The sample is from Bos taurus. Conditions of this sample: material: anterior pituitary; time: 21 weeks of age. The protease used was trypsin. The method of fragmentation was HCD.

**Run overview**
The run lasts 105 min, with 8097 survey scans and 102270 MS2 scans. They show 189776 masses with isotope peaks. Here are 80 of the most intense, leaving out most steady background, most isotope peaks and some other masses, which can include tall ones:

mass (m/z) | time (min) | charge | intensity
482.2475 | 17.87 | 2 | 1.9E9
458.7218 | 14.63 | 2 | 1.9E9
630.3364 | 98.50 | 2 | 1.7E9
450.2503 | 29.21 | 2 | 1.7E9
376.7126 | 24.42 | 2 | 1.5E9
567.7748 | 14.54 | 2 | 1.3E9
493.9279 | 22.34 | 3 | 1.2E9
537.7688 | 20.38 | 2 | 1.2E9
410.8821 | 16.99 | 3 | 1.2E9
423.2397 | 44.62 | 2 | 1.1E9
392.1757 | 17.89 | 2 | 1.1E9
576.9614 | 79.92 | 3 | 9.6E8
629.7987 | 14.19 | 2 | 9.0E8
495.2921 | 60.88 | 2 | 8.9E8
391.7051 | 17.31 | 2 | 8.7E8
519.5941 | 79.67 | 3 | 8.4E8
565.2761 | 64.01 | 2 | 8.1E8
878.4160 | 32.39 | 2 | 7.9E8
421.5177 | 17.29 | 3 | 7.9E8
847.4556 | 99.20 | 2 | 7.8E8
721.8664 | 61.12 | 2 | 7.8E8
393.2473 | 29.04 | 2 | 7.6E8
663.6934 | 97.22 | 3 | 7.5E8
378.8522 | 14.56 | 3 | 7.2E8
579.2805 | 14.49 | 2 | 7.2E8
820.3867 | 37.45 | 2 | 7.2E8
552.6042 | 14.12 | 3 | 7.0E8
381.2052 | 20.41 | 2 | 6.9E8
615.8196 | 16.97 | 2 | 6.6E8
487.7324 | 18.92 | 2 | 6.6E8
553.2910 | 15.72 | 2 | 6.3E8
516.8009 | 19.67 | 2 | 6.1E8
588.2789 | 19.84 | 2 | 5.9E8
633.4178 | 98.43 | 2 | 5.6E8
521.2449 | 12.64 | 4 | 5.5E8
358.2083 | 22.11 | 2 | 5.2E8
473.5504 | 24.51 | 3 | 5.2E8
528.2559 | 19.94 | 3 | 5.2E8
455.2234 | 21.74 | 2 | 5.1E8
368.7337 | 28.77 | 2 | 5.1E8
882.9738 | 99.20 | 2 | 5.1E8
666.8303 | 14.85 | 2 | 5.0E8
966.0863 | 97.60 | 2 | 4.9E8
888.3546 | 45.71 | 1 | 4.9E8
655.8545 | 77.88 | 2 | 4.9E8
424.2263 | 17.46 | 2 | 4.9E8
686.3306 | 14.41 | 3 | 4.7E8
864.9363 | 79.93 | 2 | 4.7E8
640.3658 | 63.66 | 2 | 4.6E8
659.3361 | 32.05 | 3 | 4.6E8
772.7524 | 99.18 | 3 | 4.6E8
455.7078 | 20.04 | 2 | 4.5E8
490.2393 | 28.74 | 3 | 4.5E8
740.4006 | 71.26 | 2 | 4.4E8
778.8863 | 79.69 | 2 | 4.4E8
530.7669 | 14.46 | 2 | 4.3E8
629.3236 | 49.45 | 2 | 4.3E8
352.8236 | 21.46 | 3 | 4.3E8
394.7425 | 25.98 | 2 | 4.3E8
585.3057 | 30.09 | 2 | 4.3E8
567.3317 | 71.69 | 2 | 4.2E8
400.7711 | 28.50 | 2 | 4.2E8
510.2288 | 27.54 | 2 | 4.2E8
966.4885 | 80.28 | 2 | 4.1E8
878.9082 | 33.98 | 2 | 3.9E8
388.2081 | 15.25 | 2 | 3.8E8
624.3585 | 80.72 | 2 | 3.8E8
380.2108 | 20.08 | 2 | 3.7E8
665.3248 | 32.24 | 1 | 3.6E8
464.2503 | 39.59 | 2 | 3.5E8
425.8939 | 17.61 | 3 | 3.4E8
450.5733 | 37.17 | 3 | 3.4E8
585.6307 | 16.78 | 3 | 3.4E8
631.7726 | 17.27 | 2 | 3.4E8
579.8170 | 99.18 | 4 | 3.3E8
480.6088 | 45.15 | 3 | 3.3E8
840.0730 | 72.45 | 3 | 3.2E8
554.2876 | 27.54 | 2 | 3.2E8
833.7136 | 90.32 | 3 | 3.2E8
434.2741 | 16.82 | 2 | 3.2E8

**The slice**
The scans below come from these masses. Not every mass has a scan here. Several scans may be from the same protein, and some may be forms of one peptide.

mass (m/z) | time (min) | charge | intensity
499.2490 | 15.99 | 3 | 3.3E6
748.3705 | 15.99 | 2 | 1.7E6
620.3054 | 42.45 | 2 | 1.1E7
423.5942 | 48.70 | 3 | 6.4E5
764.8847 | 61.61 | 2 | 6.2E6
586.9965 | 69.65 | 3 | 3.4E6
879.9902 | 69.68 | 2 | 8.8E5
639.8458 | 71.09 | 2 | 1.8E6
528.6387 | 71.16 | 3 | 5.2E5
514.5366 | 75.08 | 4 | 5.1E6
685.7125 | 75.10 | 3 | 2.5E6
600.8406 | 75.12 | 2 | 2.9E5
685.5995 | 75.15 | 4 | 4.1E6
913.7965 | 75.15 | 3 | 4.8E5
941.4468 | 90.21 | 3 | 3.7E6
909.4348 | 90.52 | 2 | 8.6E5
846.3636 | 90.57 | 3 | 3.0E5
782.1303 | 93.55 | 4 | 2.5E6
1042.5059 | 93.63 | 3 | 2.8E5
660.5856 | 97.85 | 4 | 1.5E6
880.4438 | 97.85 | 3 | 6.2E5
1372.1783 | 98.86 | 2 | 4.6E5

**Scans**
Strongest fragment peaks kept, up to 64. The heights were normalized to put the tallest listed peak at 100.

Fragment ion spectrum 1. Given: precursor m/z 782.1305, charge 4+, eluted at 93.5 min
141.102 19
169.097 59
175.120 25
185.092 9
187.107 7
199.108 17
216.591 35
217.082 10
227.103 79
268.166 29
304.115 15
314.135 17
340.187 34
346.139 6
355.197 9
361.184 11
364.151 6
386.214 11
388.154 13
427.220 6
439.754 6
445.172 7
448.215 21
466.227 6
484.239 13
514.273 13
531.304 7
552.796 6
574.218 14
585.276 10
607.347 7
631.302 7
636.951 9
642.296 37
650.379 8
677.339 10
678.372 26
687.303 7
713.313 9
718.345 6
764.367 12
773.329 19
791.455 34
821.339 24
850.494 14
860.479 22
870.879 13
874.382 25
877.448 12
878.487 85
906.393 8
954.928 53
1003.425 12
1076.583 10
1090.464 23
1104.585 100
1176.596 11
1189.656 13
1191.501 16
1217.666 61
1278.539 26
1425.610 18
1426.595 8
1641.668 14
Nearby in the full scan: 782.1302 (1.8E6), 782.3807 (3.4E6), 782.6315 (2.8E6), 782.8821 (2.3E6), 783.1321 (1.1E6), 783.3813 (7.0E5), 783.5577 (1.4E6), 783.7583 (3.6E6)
Assignments:
175.120 → y1
361.184 → y3
448.215 → y4
585.276 → y5
642.296 → y6
773.329 → y7
874.382 → y8
1003.425 → y9
1090.464 → y10
1191.501 → y11
1278.539 → y12
1425.610 → y13
713.313 → y13++
1641.668 → y15
821.339 → y15++
870.879 → y16++
906.393 → y17++
954.928 → y18++
636.951 → y18+++
531.304 → b4
678.372 → b5
791.455 → b6
878.487 → b7
439.754 → b7++
1104.585 → b9
552.796 → b9++
1217.666 → b10
514.273 → b4-NH3
860.479 → b7-H2O
650.379 → a5
850.494 → a7
1076.583 → a9
141.102 → internal PA-CO
169.097 → internal PA
185.092 → internal SP
187.107 → internal VS
199.108 → internal PE-CO
217.082 → internal SE
227.103 → internal PE
268.166 → internal PAV
314.135 → internal SPE
340.187 → internal PEL
346.139 → internal SEF-H2O
355.197 → internal PAVS
364.151 → internal SEF
427.220 → internal LSPE
484.239 → internal PAVSE
607.347 → internal PELPAV
Likeliest peptide: FRLNFLSPELPAVSEFSTSETMGHSADR
P(correct): 99%
Source protein: Trifunctional enzyme subunit beta, mitochondrial (HADHB, O46629)

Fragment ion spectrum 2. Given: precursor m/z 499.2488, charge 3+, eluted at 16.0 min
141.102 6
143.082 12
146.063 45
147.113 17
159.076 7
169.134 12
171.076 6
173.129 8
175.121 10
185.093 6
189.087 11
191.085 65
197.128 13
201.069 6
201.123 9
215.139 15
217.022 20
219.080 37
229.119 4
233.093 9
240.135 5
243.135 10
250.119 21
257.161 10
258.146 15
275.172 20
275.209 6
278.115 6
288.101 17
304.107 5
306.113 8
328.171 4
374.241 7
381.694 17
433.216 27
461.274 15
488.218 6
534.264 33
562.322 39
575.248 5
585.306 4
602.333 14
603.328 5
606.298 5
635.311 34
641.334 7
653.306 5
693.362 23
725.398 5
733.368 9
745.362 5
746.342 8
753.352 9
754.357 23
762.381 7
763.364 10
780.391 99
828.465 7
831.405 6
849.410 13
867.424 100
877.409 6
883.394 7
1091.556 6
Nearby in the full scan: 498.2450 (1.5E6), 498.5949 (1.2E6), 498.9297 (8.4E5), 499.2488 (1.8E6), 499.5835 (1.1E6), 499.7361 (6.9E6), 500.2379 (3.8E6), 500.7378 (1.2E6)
Assignments:
175.121 → y1
433.216 → y4
534.264 → y5
635.311 → y6
763.364 → y7
278.115 → b2
602.333 → b5
733.368 → b6
745.362 → y7-H2O
746.342 → y7-NH3
585.306 → b5-NH3
250.119 → a2
Likeliest peptide: NYKPVMQTTGNSR
P(correct): 99%
Source protein: Neutral cholesterol ester hydrolase 1 (NCEH1, Q1JQE6)
Further peaks fit a co-eluting peptide: MSSMTSVQK (2+), giving y1 147.113, b2 219.080, y2 275.172, b3 306.113, y3 374.241, y4 461.274, y5 562.322, y6 693.362, y7 780.391, y8 867.424

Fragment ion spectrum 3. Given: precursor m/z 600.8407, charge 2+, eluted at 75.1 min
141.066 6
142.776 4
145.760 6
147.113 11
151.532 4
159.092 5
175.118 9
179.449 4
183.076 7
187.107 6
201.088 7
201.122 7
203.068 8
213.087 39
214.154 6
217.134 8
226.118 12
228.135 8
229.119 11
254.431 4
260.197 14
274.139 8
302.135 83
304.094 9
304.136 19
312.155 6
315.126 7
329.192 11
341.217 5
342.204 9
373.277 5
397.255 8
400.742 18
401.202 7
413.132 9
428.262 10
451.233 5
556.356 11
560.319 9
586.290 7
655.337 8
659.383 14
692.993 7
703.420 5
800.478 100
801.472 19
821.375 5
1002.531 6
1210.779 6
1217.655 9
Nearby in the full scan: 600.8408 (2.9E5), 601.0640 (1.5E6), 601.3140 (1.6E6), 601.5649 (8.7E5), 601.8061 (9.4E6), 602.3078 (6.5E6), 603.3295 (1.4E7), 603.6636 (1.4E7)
Assignments:
175.118 → y1
329.192 → y3
428.262 → y4
556.356 → y5
703.420 → y6
800.478 → y7
400.742 → y7++
203.068 → b2
302.135 → b3
401.202 → b4
274.139 → a3
Likeliest peptide: SDVVPFKVPGR
P(correct): 99%
Source protein: Trifunctional enzyme subunit beta, mitochondrial (HADHB, O46629)

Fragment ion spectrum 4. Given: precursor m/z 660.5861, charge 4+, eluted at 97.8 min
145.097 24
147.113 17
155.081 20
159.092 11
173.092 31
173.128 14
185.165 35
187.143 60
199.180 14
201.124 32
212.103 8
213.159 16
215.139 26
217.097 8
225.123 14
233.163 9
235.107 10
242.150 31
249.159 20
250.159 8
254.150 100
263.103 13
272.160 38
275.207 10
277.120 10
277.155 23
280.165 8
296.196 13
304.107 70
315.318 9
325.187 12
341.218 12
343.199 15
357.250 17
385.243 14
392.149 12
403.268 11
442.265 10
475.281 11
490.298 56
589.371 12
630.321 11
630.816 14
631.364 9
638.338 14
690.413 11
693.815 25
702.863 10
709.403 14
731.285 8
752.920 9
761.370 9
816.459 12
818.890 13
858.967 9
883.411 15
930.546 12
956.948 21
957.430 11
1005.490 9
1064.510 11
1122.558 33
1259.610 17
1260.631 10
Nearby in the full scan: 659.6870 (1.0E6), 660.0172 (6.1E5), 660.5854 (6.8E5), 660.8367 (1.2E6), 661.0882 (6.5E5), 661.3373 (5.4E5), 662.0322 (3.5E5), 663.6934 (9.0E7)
Assignments:
147.113 → y1
275.207 → y2
403.268 → y4
490.298 → y5
589.371 → y6
690.413 → y7
1122.558 → y11
1259.610 → y12
630.321 → y12++
761.370 → y14++
818.890 → y15++
883.411 → y16++
956.948 → y17++
173.092 → b2
272.160 → b3
385.243 → b4
155.081 → b2-H2O
254.150 → b3-H2O
145.097 → a2
357.250 → a4
325.187 → internal LQT-H2O
341.218 → internal VLQ
343.199 → internal LQT
442.265 → internal TVLQ
Likeliest peptide: ATVLQTLFEDYVHSSEETVSGAKK
P(correct): 99%
Source protein: ATP-dependent RNA helicase (DDX31, A0AAA9RRF7)

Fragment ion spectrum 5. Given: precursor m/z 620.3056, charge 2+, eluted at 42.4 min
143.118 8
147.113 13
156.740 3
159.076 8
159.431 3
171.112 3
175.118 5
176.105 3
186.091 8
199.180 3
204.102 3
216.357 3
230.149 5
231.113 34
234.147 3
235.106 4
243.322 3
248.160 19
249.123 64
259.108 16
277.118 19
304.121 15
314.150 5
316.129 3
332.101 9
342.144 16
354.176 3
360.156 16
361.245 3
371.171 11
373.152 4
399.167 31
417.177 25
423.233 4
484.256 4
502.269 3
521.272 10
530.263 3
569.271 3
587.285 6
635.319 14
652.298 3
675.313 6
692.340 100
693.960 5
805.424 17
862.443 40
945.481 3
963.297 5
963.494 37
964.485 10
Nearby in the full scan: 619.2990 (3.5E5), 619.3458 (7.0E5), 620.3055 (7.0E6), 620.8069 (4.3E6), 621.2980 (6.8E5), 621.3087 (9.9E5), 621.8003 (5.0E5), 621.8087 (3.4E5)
Assignments:
147.113 → y1
248.160 → y2
361.245 → y3
521.272 → y4
635.319 → y5
692.340 → y6
805.424 → y7
862.443 → y8
963.494 → y9
277.118 → b2
230.149 → y2-H2O
675.313 → y6-NH3
945.481 → y9-H2O
259.108 → b2-H2O
360.156 → b3-H2O
417.177 → b4-H2O
530.263 → b5-H2O
587.285 → b6-H2O
249.123 → a2
143.118 → internal GL-CO
159.076 → internal TG
171.112 → internal GL
332.101 → internal GNC[Carbamidomethyl]
Likeliest peptide: EFTGLGNC[Carbamidomethyl]ITK
P(correct): 99%
Source protein: ADP/ATP translocase 1 (SLC25A4, P02722)

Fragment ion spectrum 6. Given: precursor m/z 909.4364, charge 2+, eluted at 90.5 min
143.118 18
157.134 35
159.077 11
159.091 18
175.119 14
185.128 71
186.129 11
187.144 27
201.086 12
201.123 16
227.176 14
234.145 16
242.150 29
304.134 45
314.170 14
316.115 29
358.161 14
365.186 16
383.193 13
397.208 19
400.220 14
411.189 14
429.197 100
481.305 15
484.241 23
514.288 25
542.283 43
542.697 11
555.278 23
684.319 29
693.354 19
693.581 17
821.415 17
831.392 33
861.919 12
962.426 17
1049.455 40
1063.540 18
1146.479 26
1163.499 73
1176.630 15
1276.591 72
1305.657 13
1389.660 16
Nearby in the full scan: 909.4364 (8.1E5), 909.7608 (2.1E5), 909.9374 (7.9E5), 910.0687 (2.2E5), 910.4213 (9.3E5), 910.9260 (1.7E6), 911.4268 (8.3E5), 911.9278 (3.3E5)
Assignments:
234.145 → y2
397.208 → y3
484.241 → y4
555.278 → y5
684.319 → y6
831.392 → y7
962.426 → y8
1049.455 → y9
1163.499 → y10
1276.591 → y11
1389.660 → y12
185.128 → b2
314.170 → b3
429.197 → b4
542.283 → b5
1146.479 → y10-NH3
411.189 → b4-H2O
157.134 → a2
514.288 → a5
159.077 → internal AS
201.086 → internal AE
227.176 → internal IL
316.115 → internal AED
358.161 → internal EDI
Likeliest peptide: LAEDILNSMFEASYSK
P(correct): 99%
Source protein: FLII actin remodeling protein (FLII, A0AAA9TV36)
Further peaks fit a co-eluting peptide: TLQGLEIELQSQLSMK (2+), giving y3 365.186, b4 400.220, y6 693.354, y7 821.415, y9 1063.540, y10 1176.630

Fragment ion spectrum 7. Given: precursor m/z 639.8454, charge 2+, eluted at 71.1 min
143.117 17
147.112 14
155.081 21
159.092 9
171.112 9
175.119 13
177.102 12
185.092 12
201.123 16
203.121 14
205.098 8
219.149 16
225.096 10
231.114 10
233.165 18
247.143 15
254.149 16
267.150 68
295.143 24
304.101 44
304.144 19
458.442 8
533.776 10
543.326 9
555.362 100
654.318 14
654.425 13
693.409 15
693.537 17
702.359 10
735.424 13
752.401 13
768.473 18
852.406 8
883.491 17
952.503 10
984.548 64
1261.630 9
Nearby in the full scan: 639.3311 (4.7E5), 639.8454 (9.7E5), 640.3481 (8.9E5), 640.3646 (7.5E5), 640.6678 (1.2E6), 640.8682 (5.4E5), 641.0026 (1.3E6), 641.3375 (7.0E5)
Assignments:
175.119 → y1
555.362 → y5
654.425 → y6
768.473 → y7
883.491 → y8
984.548 → y9
295.143 → b2
267.150 → a2
Likeliest peptide: FFTDNVPALVR
P(correct): 99%
Source protein: MMS19 nucleotide excision repair protein homolog (MMS19, E1BP36)

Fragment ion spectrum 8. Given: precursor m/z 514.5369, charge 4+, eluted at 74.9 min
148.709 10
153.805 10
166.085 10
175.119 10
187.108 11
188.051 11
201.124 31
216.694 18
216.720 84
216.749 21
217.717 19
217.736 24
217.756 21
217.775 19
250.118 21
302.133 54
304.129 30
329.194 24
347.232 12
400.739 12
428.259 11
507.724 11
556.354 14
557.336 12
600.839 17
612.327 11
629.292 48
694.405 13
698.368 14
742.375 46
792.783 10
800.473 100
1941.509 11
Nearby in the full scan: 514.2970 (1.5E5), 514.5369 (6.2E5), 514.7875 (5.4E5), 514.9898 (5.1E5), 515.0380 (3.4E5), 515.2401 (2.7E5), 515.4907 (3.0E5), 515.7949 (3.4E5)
Against scan 3, the neutral mass is about 854.45 Da heavier. Shared peaks include scan 3's y1, y3, y4, y5, y7 and y7++.
Assignments:
175.119 → y1
329.194 → y3
428.259 → y4
556.354 → y5
800.473 → y7
400.739 → y7++
600.839 → y11++
629.292 → b6
742.375 → b7
302.133 → internal SDV
Likeliest peptide: KAQDEGLLSDVVPFKVPGR
P(correct): 90%
Source protein: Trifunctional enzyme subunit beta, mitochondrial (HADHB, O46629)

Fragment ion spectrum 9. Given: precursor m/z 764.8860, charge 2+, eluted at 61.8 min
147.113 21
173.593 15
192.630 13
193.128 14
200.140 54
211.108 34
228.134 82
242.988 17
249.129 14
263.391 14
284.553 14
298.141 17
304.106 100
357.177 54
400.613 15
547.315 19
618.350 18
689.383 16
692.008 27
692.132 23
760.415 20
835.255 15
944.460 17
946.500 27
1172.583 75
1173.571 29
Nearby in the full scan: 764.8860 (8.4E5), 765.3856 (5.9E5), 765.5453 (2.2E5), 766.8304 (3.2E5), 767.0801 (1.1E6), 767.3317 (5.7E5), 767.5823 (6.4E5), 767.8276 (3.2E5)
Assignments:
147.113 → y1
547.315 → y5
618.350 → y6
689.383 → y7
760.415 → y8
946.500 → y9
1172.583 → y11
228.134 → b2
357.177 → b3
211.108 → b2-NH3
200.140 → a2
Likeliest peptide: NLEPEWAAAATEVK
P(correct): 99%
Source protein: Protein disulfide-isomerase A6 (PDIA6, A6QNL5)

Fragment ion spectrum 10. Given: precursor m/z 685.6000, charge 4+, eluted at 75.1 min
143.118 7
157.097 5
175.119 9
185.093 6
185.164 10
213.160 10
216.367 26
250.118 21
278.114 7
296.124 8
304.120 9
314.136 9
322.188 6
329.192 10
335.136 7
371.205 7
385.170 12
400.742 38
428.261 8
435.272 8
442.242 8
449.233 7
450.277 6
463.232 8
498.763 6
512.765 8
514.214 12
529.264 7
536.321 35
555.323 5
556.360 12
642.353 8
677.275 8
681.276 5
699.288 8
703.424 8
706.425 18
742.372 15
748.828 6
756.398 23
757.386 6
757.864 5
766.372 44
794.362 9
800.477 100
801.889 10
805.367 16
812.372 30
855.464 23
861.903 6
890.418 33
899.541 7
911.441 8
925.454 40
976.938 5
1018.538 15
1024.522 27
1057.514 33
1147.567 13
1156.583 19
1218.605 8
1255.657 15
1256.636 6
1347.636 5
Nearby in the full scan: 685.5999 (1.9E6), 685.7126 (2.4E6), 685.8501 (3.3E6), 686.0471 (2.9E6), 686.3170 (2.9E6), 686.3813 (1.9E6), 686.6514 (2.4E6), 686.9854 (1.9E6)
Assignments:
371.205 → y3
442.242 → y4
555.323 → y5
642.353 → y6
756.398 → y7
855.464 → y8
1018.538 → y9
1147.567 → y10
1218.605 → y11
1347.636 → y12
766.372 → y14++
801.889 → y15++
699.288 → b7
812.372 → b8
925.454 → b9
463.232 → b9++
1024.522 → b10
512.765 → b10++
757.864 → y14-NH3++
681.276 → b7-H2O
794.362 → b8-H2O
143.118 → a2
296.124 → internal PSE-H2O
314.136 → internal PSE
385.170 → internal APSE
514.214 → internal PSEAE
677.275 → internal PSEAEY
Likeliest peptide: IGC[Carbamidomethyl]HGSSLLVLAPSEAEYVNSLASHK
P(correct): 99%
Source protein: ATP-dependent RNA helicase (DDX31, A0AAA9RRF7)

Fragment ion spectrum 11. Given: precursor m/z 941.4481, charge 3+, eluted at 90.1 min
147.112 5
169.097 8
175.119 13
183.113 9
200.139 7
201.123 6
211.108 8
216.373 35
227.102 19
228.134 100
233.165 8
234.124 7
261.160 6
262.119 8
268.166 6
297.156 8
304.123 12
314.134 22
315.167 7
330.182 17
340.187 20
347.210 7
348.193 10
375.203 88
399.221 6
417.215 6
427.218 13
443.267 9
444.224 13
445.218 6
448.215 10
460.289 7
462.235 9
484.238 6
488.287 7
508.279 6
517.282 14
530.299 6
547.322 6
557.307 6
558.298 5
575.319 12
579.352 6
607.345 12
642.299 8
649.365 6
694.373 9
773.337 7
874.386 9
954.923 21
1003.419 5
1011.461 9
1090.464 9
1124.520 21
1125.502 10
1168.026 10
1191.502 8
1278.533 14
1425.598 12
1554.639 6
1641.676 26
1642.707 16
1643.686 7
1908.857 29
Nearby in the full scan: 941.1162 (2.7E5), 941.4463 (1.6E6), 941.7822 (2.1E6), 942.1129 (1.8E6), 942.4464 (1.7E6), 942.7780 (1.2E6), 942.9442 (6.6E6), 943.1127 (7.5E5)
Compared with scan 1, this peptide measures about 303.17 Da lighter. Shared peaks include that scan's y8, y9, y10, y11, y12, y13, y15 and y18++. Shifted by that mass: that scan's b4 to 228.134 (b2 here), b5 to 375.203 (b3 here), b6 to 488.287 (b4 here), b7 to 575.319 (b5 here).
Assignments:
175.119 → y1
448.215 → y4
642.299 → y6
773.337 → y7
874.386 → y8
1003.419 → y9
1090.464 → y10
1191.502 → y11
1278.533 → y12
1425.598 → y13
1554.639 → y14
1641.676 → y15
1908.857 → y18
954.923 → y18++
1011.461 → y19++
1124.520 → y21++
1168.026 → y22++
228.134 → b2
375.203 → b3
488.287 → b4
575.319 → b5
211.108 → b2-NH3
557.307 → b5-H2O
558.298 → b5-NH3
200.139 → a2
347.210 → a3
460.289 → a4
547.322 → a5
169.097 → internal PA
183.113 → internal LS-H2O
201.123 → internal LS
227.102 → internal PE
233.165 → internal FL-CO
234.124 → internal NF-CO
261.160 → internal FL
262.119 → internal NF
268.166 → internal PAV
314.134 → internal SPE
330.182 → internal FLS-H2O
340.187 → internal PEL
348.193 → internal FLS
427.218 → internal LSPE
462.235 → internal NFLS
484.238 → internal PAVSE
508.279 → internal PELPA
607.345 → internal PELPAV
Likeliest peptide: LNFLSPELPAVSEFSTSETMGHSADR
P(correct): 99%
Source protein: Trifunctional enzyme subunit beta, mitochondrial (HADHB, O46629)

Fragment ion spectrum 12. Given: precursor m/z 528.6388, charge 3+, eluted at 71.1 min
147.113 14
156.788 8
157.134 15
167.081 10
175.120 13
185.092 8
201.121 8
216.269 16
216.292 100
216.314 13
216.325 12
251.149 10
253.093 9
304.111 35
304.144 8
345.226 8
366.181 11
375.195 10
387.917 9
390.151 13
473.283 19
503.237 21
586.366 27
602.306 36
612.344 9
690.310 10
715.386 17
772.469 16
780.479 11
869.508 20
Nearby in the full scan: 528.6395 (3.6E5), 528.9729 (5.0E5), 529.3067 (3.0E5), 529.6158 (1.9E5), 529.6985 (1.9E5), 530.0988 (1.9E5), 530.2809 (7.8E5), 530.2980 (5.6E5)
Assignments:
175.120 → y1
345.226 → y3
473.283 → y4
586.366 → y5
772.469 → y7
869.508 → y8
253.093 → b2
390.151 → b3
503.237 → b4
602.306 → b5
715.386 → b6
Likeliest peptide: DHHLVIPSVLQGLR
P(correct): 99%
Source protein: MMS19 nucleotide excision repair protein homolog (MMS19, E1BP36)

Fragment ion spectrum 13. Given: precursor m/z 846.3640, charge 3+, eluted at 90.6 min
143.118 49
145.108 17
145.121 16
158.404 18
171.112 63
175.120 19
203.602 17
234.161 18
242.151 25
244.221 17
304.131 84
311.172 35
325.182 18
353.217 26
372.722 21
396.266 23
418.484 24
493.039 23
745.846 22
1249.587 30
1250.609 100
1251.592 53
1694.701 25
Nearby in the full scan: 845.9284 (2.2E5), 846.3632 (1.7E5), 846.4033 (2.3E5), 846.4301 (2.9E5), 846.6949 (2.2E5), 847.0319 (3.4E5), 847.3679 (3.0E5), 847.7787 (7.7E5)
Assignments: none made
Likeliest peptide: no confident match

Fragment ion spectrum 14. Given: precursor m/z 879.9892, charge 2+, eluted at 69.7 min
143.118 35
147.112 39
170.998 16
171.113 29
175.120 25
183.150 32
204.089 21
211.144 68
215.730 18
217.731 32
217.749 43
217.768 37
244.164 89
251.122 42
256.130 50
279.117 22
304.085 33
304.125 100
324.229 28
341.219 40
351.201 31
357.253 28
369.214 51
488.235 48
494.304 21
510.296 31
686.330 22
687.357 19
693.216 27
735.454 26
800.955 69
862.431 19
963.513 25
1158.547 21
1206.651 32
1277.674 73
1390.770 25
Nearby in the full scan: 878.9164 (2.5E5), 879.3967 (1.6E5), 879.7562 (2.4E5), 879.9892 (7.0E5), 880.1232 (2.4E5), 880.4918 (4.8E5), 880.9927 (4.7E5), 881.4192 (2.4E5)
Assignments:
147.112 → y1
244.164 → y2
357.253 → y3
494.304 → y4
735.454 → y6
1206.651 → y10
1277.674 → y11
1390.770 → y12
800.955 → y14++
256.130 → b3
369.214 → b4
351.201 → b4-H2O
341.219 → a4
324.229 → internal PLI
510.296 → internal PLIAD
Likeliest peptide: SAPLIADQEVLQHLPK
P(correct): 99%
Source protein: Neutral cholesterol ester hydrolase 1 (NCEH1, Q1JQE6)

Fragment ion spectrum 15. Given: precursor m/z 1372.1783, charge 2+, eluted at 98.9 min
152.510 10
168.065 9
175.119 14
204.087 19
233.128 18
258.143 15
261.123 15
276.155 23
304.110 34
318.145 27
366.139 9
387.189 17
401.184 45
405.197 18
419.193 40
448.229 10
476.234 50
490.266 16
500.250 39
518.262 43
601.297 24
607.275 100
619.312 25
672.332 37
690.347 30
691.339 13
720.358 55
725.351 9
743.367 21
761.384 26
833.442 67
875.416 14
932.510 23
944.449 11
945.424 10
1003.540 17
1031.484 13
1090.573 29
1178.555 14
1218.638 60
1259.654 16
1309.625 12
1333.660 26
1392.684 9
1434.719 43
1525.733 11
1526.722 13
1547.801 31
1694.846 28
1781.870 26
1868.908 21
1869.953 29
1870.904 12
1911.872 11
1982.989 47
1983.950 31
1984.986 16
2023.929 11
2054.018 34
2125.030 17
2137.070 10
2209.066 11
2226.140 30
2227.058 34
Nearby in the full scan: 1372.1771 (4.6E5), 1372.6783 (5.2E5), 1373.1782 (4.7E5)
Assignments:
276.155 → y2
405.197 → y3
476.234 → y4
607.275 → y5
720.358 → y6
833.442 → y7
932.510 → y8
1003.540 → y9
1090.573 → y10
1218.638 → y12
1333.660 → y13
1434.719 → y14
1547.801 → y15
1694.846 → y16
1781.870 → y17
1868.908 → y18
1982.989 → y19
2054.018 → y20
2125.030 → y21
261.123 → b2
318.145 → b3
419.193 → b4
518.262 → b5
619.312 → b6
690.347 → b7
761.384 → b8
875.416 → b9
1309.625 → b13
1525.733 → b15
2137.070 → b22
258.143 → y2-H2O
387.189 → y3-H2O
2209.066 → y22-NH3
401.184 → b4-H2O
500.250 → b5-H2O
601.297 → b6-H2O
672.332 → b7-H2O
743.367 → b8-H2O
944.449 → b10-H2O
945.424 → b10-NH3
1031.484 → b11-H2O
1178.555 → b12-H2O
1392.684 → b14-H2O
233.128 → a2
490.266 → a5
Likeliest peptide: PYGTVTAANSSFLTDGASAVLIMAEEK
P(correct): 99%
Source protein: Trifunctional enzyme subunit beta, mitochondrial (HADHB, O46629)

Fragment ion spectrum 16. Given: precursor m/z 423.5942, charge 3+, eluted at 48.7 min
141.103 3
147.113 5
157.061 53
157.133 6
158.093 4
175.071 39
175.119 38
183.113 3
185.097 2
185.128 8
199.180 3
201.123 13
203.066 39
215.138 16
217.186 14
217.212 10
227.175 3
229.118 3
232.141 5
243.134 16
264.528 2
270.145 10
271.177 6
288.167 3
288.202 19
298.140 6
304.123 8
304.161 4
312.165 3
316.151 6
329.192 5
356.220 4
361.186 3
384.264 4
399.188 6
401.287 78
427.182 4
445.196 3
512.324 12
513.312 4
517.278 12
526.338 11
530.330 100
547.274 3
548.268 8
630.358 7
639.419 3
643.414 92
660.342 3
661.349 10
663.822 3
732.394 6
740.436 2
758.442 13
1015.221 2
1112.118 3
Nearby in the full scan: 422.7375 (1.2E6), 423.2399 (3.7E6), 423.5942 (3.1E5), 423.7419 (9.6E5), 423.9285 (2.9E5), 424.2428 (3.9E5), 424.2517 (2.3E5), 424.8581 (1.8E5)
Assignments:
175.119 → y1
232.141 → y2
329.192 → y3
517.278 → y5
630.358 → y6
526.338 → b5
639.419 → b6
158.093 → y1-NH3
312.165 → y3-NH3
141.103 → b3-H2O++
Likeliest peptide: KGINILISTPGR
P(correct): 90%
Source protein: ATP-dependent RNA helicase (DDX31, A0AAA9RRF7)
Further peaks fit a co-eluting peptide: SDLELLR (2+), giving b2 203.066, y2 288.202, b3 316.151, y3 401.287, b4 445.196, y4 530.330, y5 643.414, y6 758.442

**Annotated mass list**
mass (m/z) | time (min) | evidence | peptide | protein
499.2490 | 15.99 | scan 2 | NYKPVMQTTGNSR | NCEH1
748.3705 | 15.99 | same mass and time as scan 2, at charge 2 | NYKPVMQTTGNSR | NCEH1
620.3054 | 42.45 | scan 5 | EFTGLGNC[Carbamidomethyl]ITK | SLC25A4
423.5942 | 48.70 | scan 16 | KGINILISTPGR | DDX31
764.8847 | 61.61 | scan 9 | NLEPEWAAAATEVK | PDIA6
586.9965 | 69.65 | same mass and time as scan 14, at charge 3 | SAPLIADQEVLQHLPK | NCEH1
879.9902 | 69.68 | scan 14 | SAPLIADQEVLQHLPK | NCEH1
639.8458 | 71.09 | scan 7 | FFTDNVPALVR | MMS19
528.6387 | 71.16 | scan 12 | DHHLVIPSVLQGLR | MMS19
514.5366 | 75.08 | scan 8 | KAQDEGLLSDVVPFKVPGR | HADHB
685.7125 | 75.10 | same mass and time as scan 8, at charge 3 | KAQDEGLLSDVVPFKVPGR | HADHB
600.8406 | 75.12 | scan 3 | SDVVPFKVPGR | HADHB
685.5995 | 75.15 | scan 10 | IGC[Carbamidomethyl]HGSSLLVLAPSEAEYVNSLASHK | DDX31
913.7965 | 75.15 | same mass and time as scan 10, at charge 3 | IGC[Carbamidomethyl]HGSSLLVLAPSEAEYVNSLASHK | DDX31
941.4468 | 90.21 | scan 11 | LNFLSPELPAVSEFSTSETMGHSADR | HADHB
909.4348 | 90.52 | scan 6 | LAEDILNSMFEASYSK | FLII
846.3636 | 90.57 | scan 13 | unknown | -
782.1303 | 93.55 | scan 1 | FRLNFLSPELPAVSEFSTSETMGHSADR | HADHB
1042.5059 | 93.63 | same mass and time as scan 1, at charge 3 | FRLNFLSPELPAVSEFSTSETMGHSADR | HADHB
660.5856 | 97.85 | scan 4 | ATVLQTLFEDYVHSSEETVSGAKK | DDX31
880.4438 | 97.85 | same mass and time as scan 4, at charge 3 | ATVLQTLFEDYVHSSEETVSGAKK | DDX31
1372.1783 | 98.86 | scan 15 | PYGTVTAANSSFLTDGASAVLIMAEEK | HADHB

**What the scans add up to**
- Scans 1, 3, 8, 11 and 15: 5 peptides of Trifunctional enzyme subunit beta, mitochondrial (HADHB, O46629). These scans cover residues 203-230, 255-273 and 300-326 of its 475 residues.
- Scans 2 and 14: 2 peptides of Neutral cholesterol ester hydrolase 1 (NCEH1, Q1JQE6). These scans cover residues 299-311 and 324-339 of its 408 residues.
- Scans 4, 10 and 16: 3 peptides of ATP-dependent RNA helicase (DDX31, A0AAA9RRF7). These scans cover residues 257-268, 524-549 and 592-615 of its 736 residues.
- Scans 7 and 12: 2 peptides of MMS19 nucleotide excision repair protein homolog (MMS19, E1BP36). These scans cover residues 101-114 and 868-878 of its 1030 residues.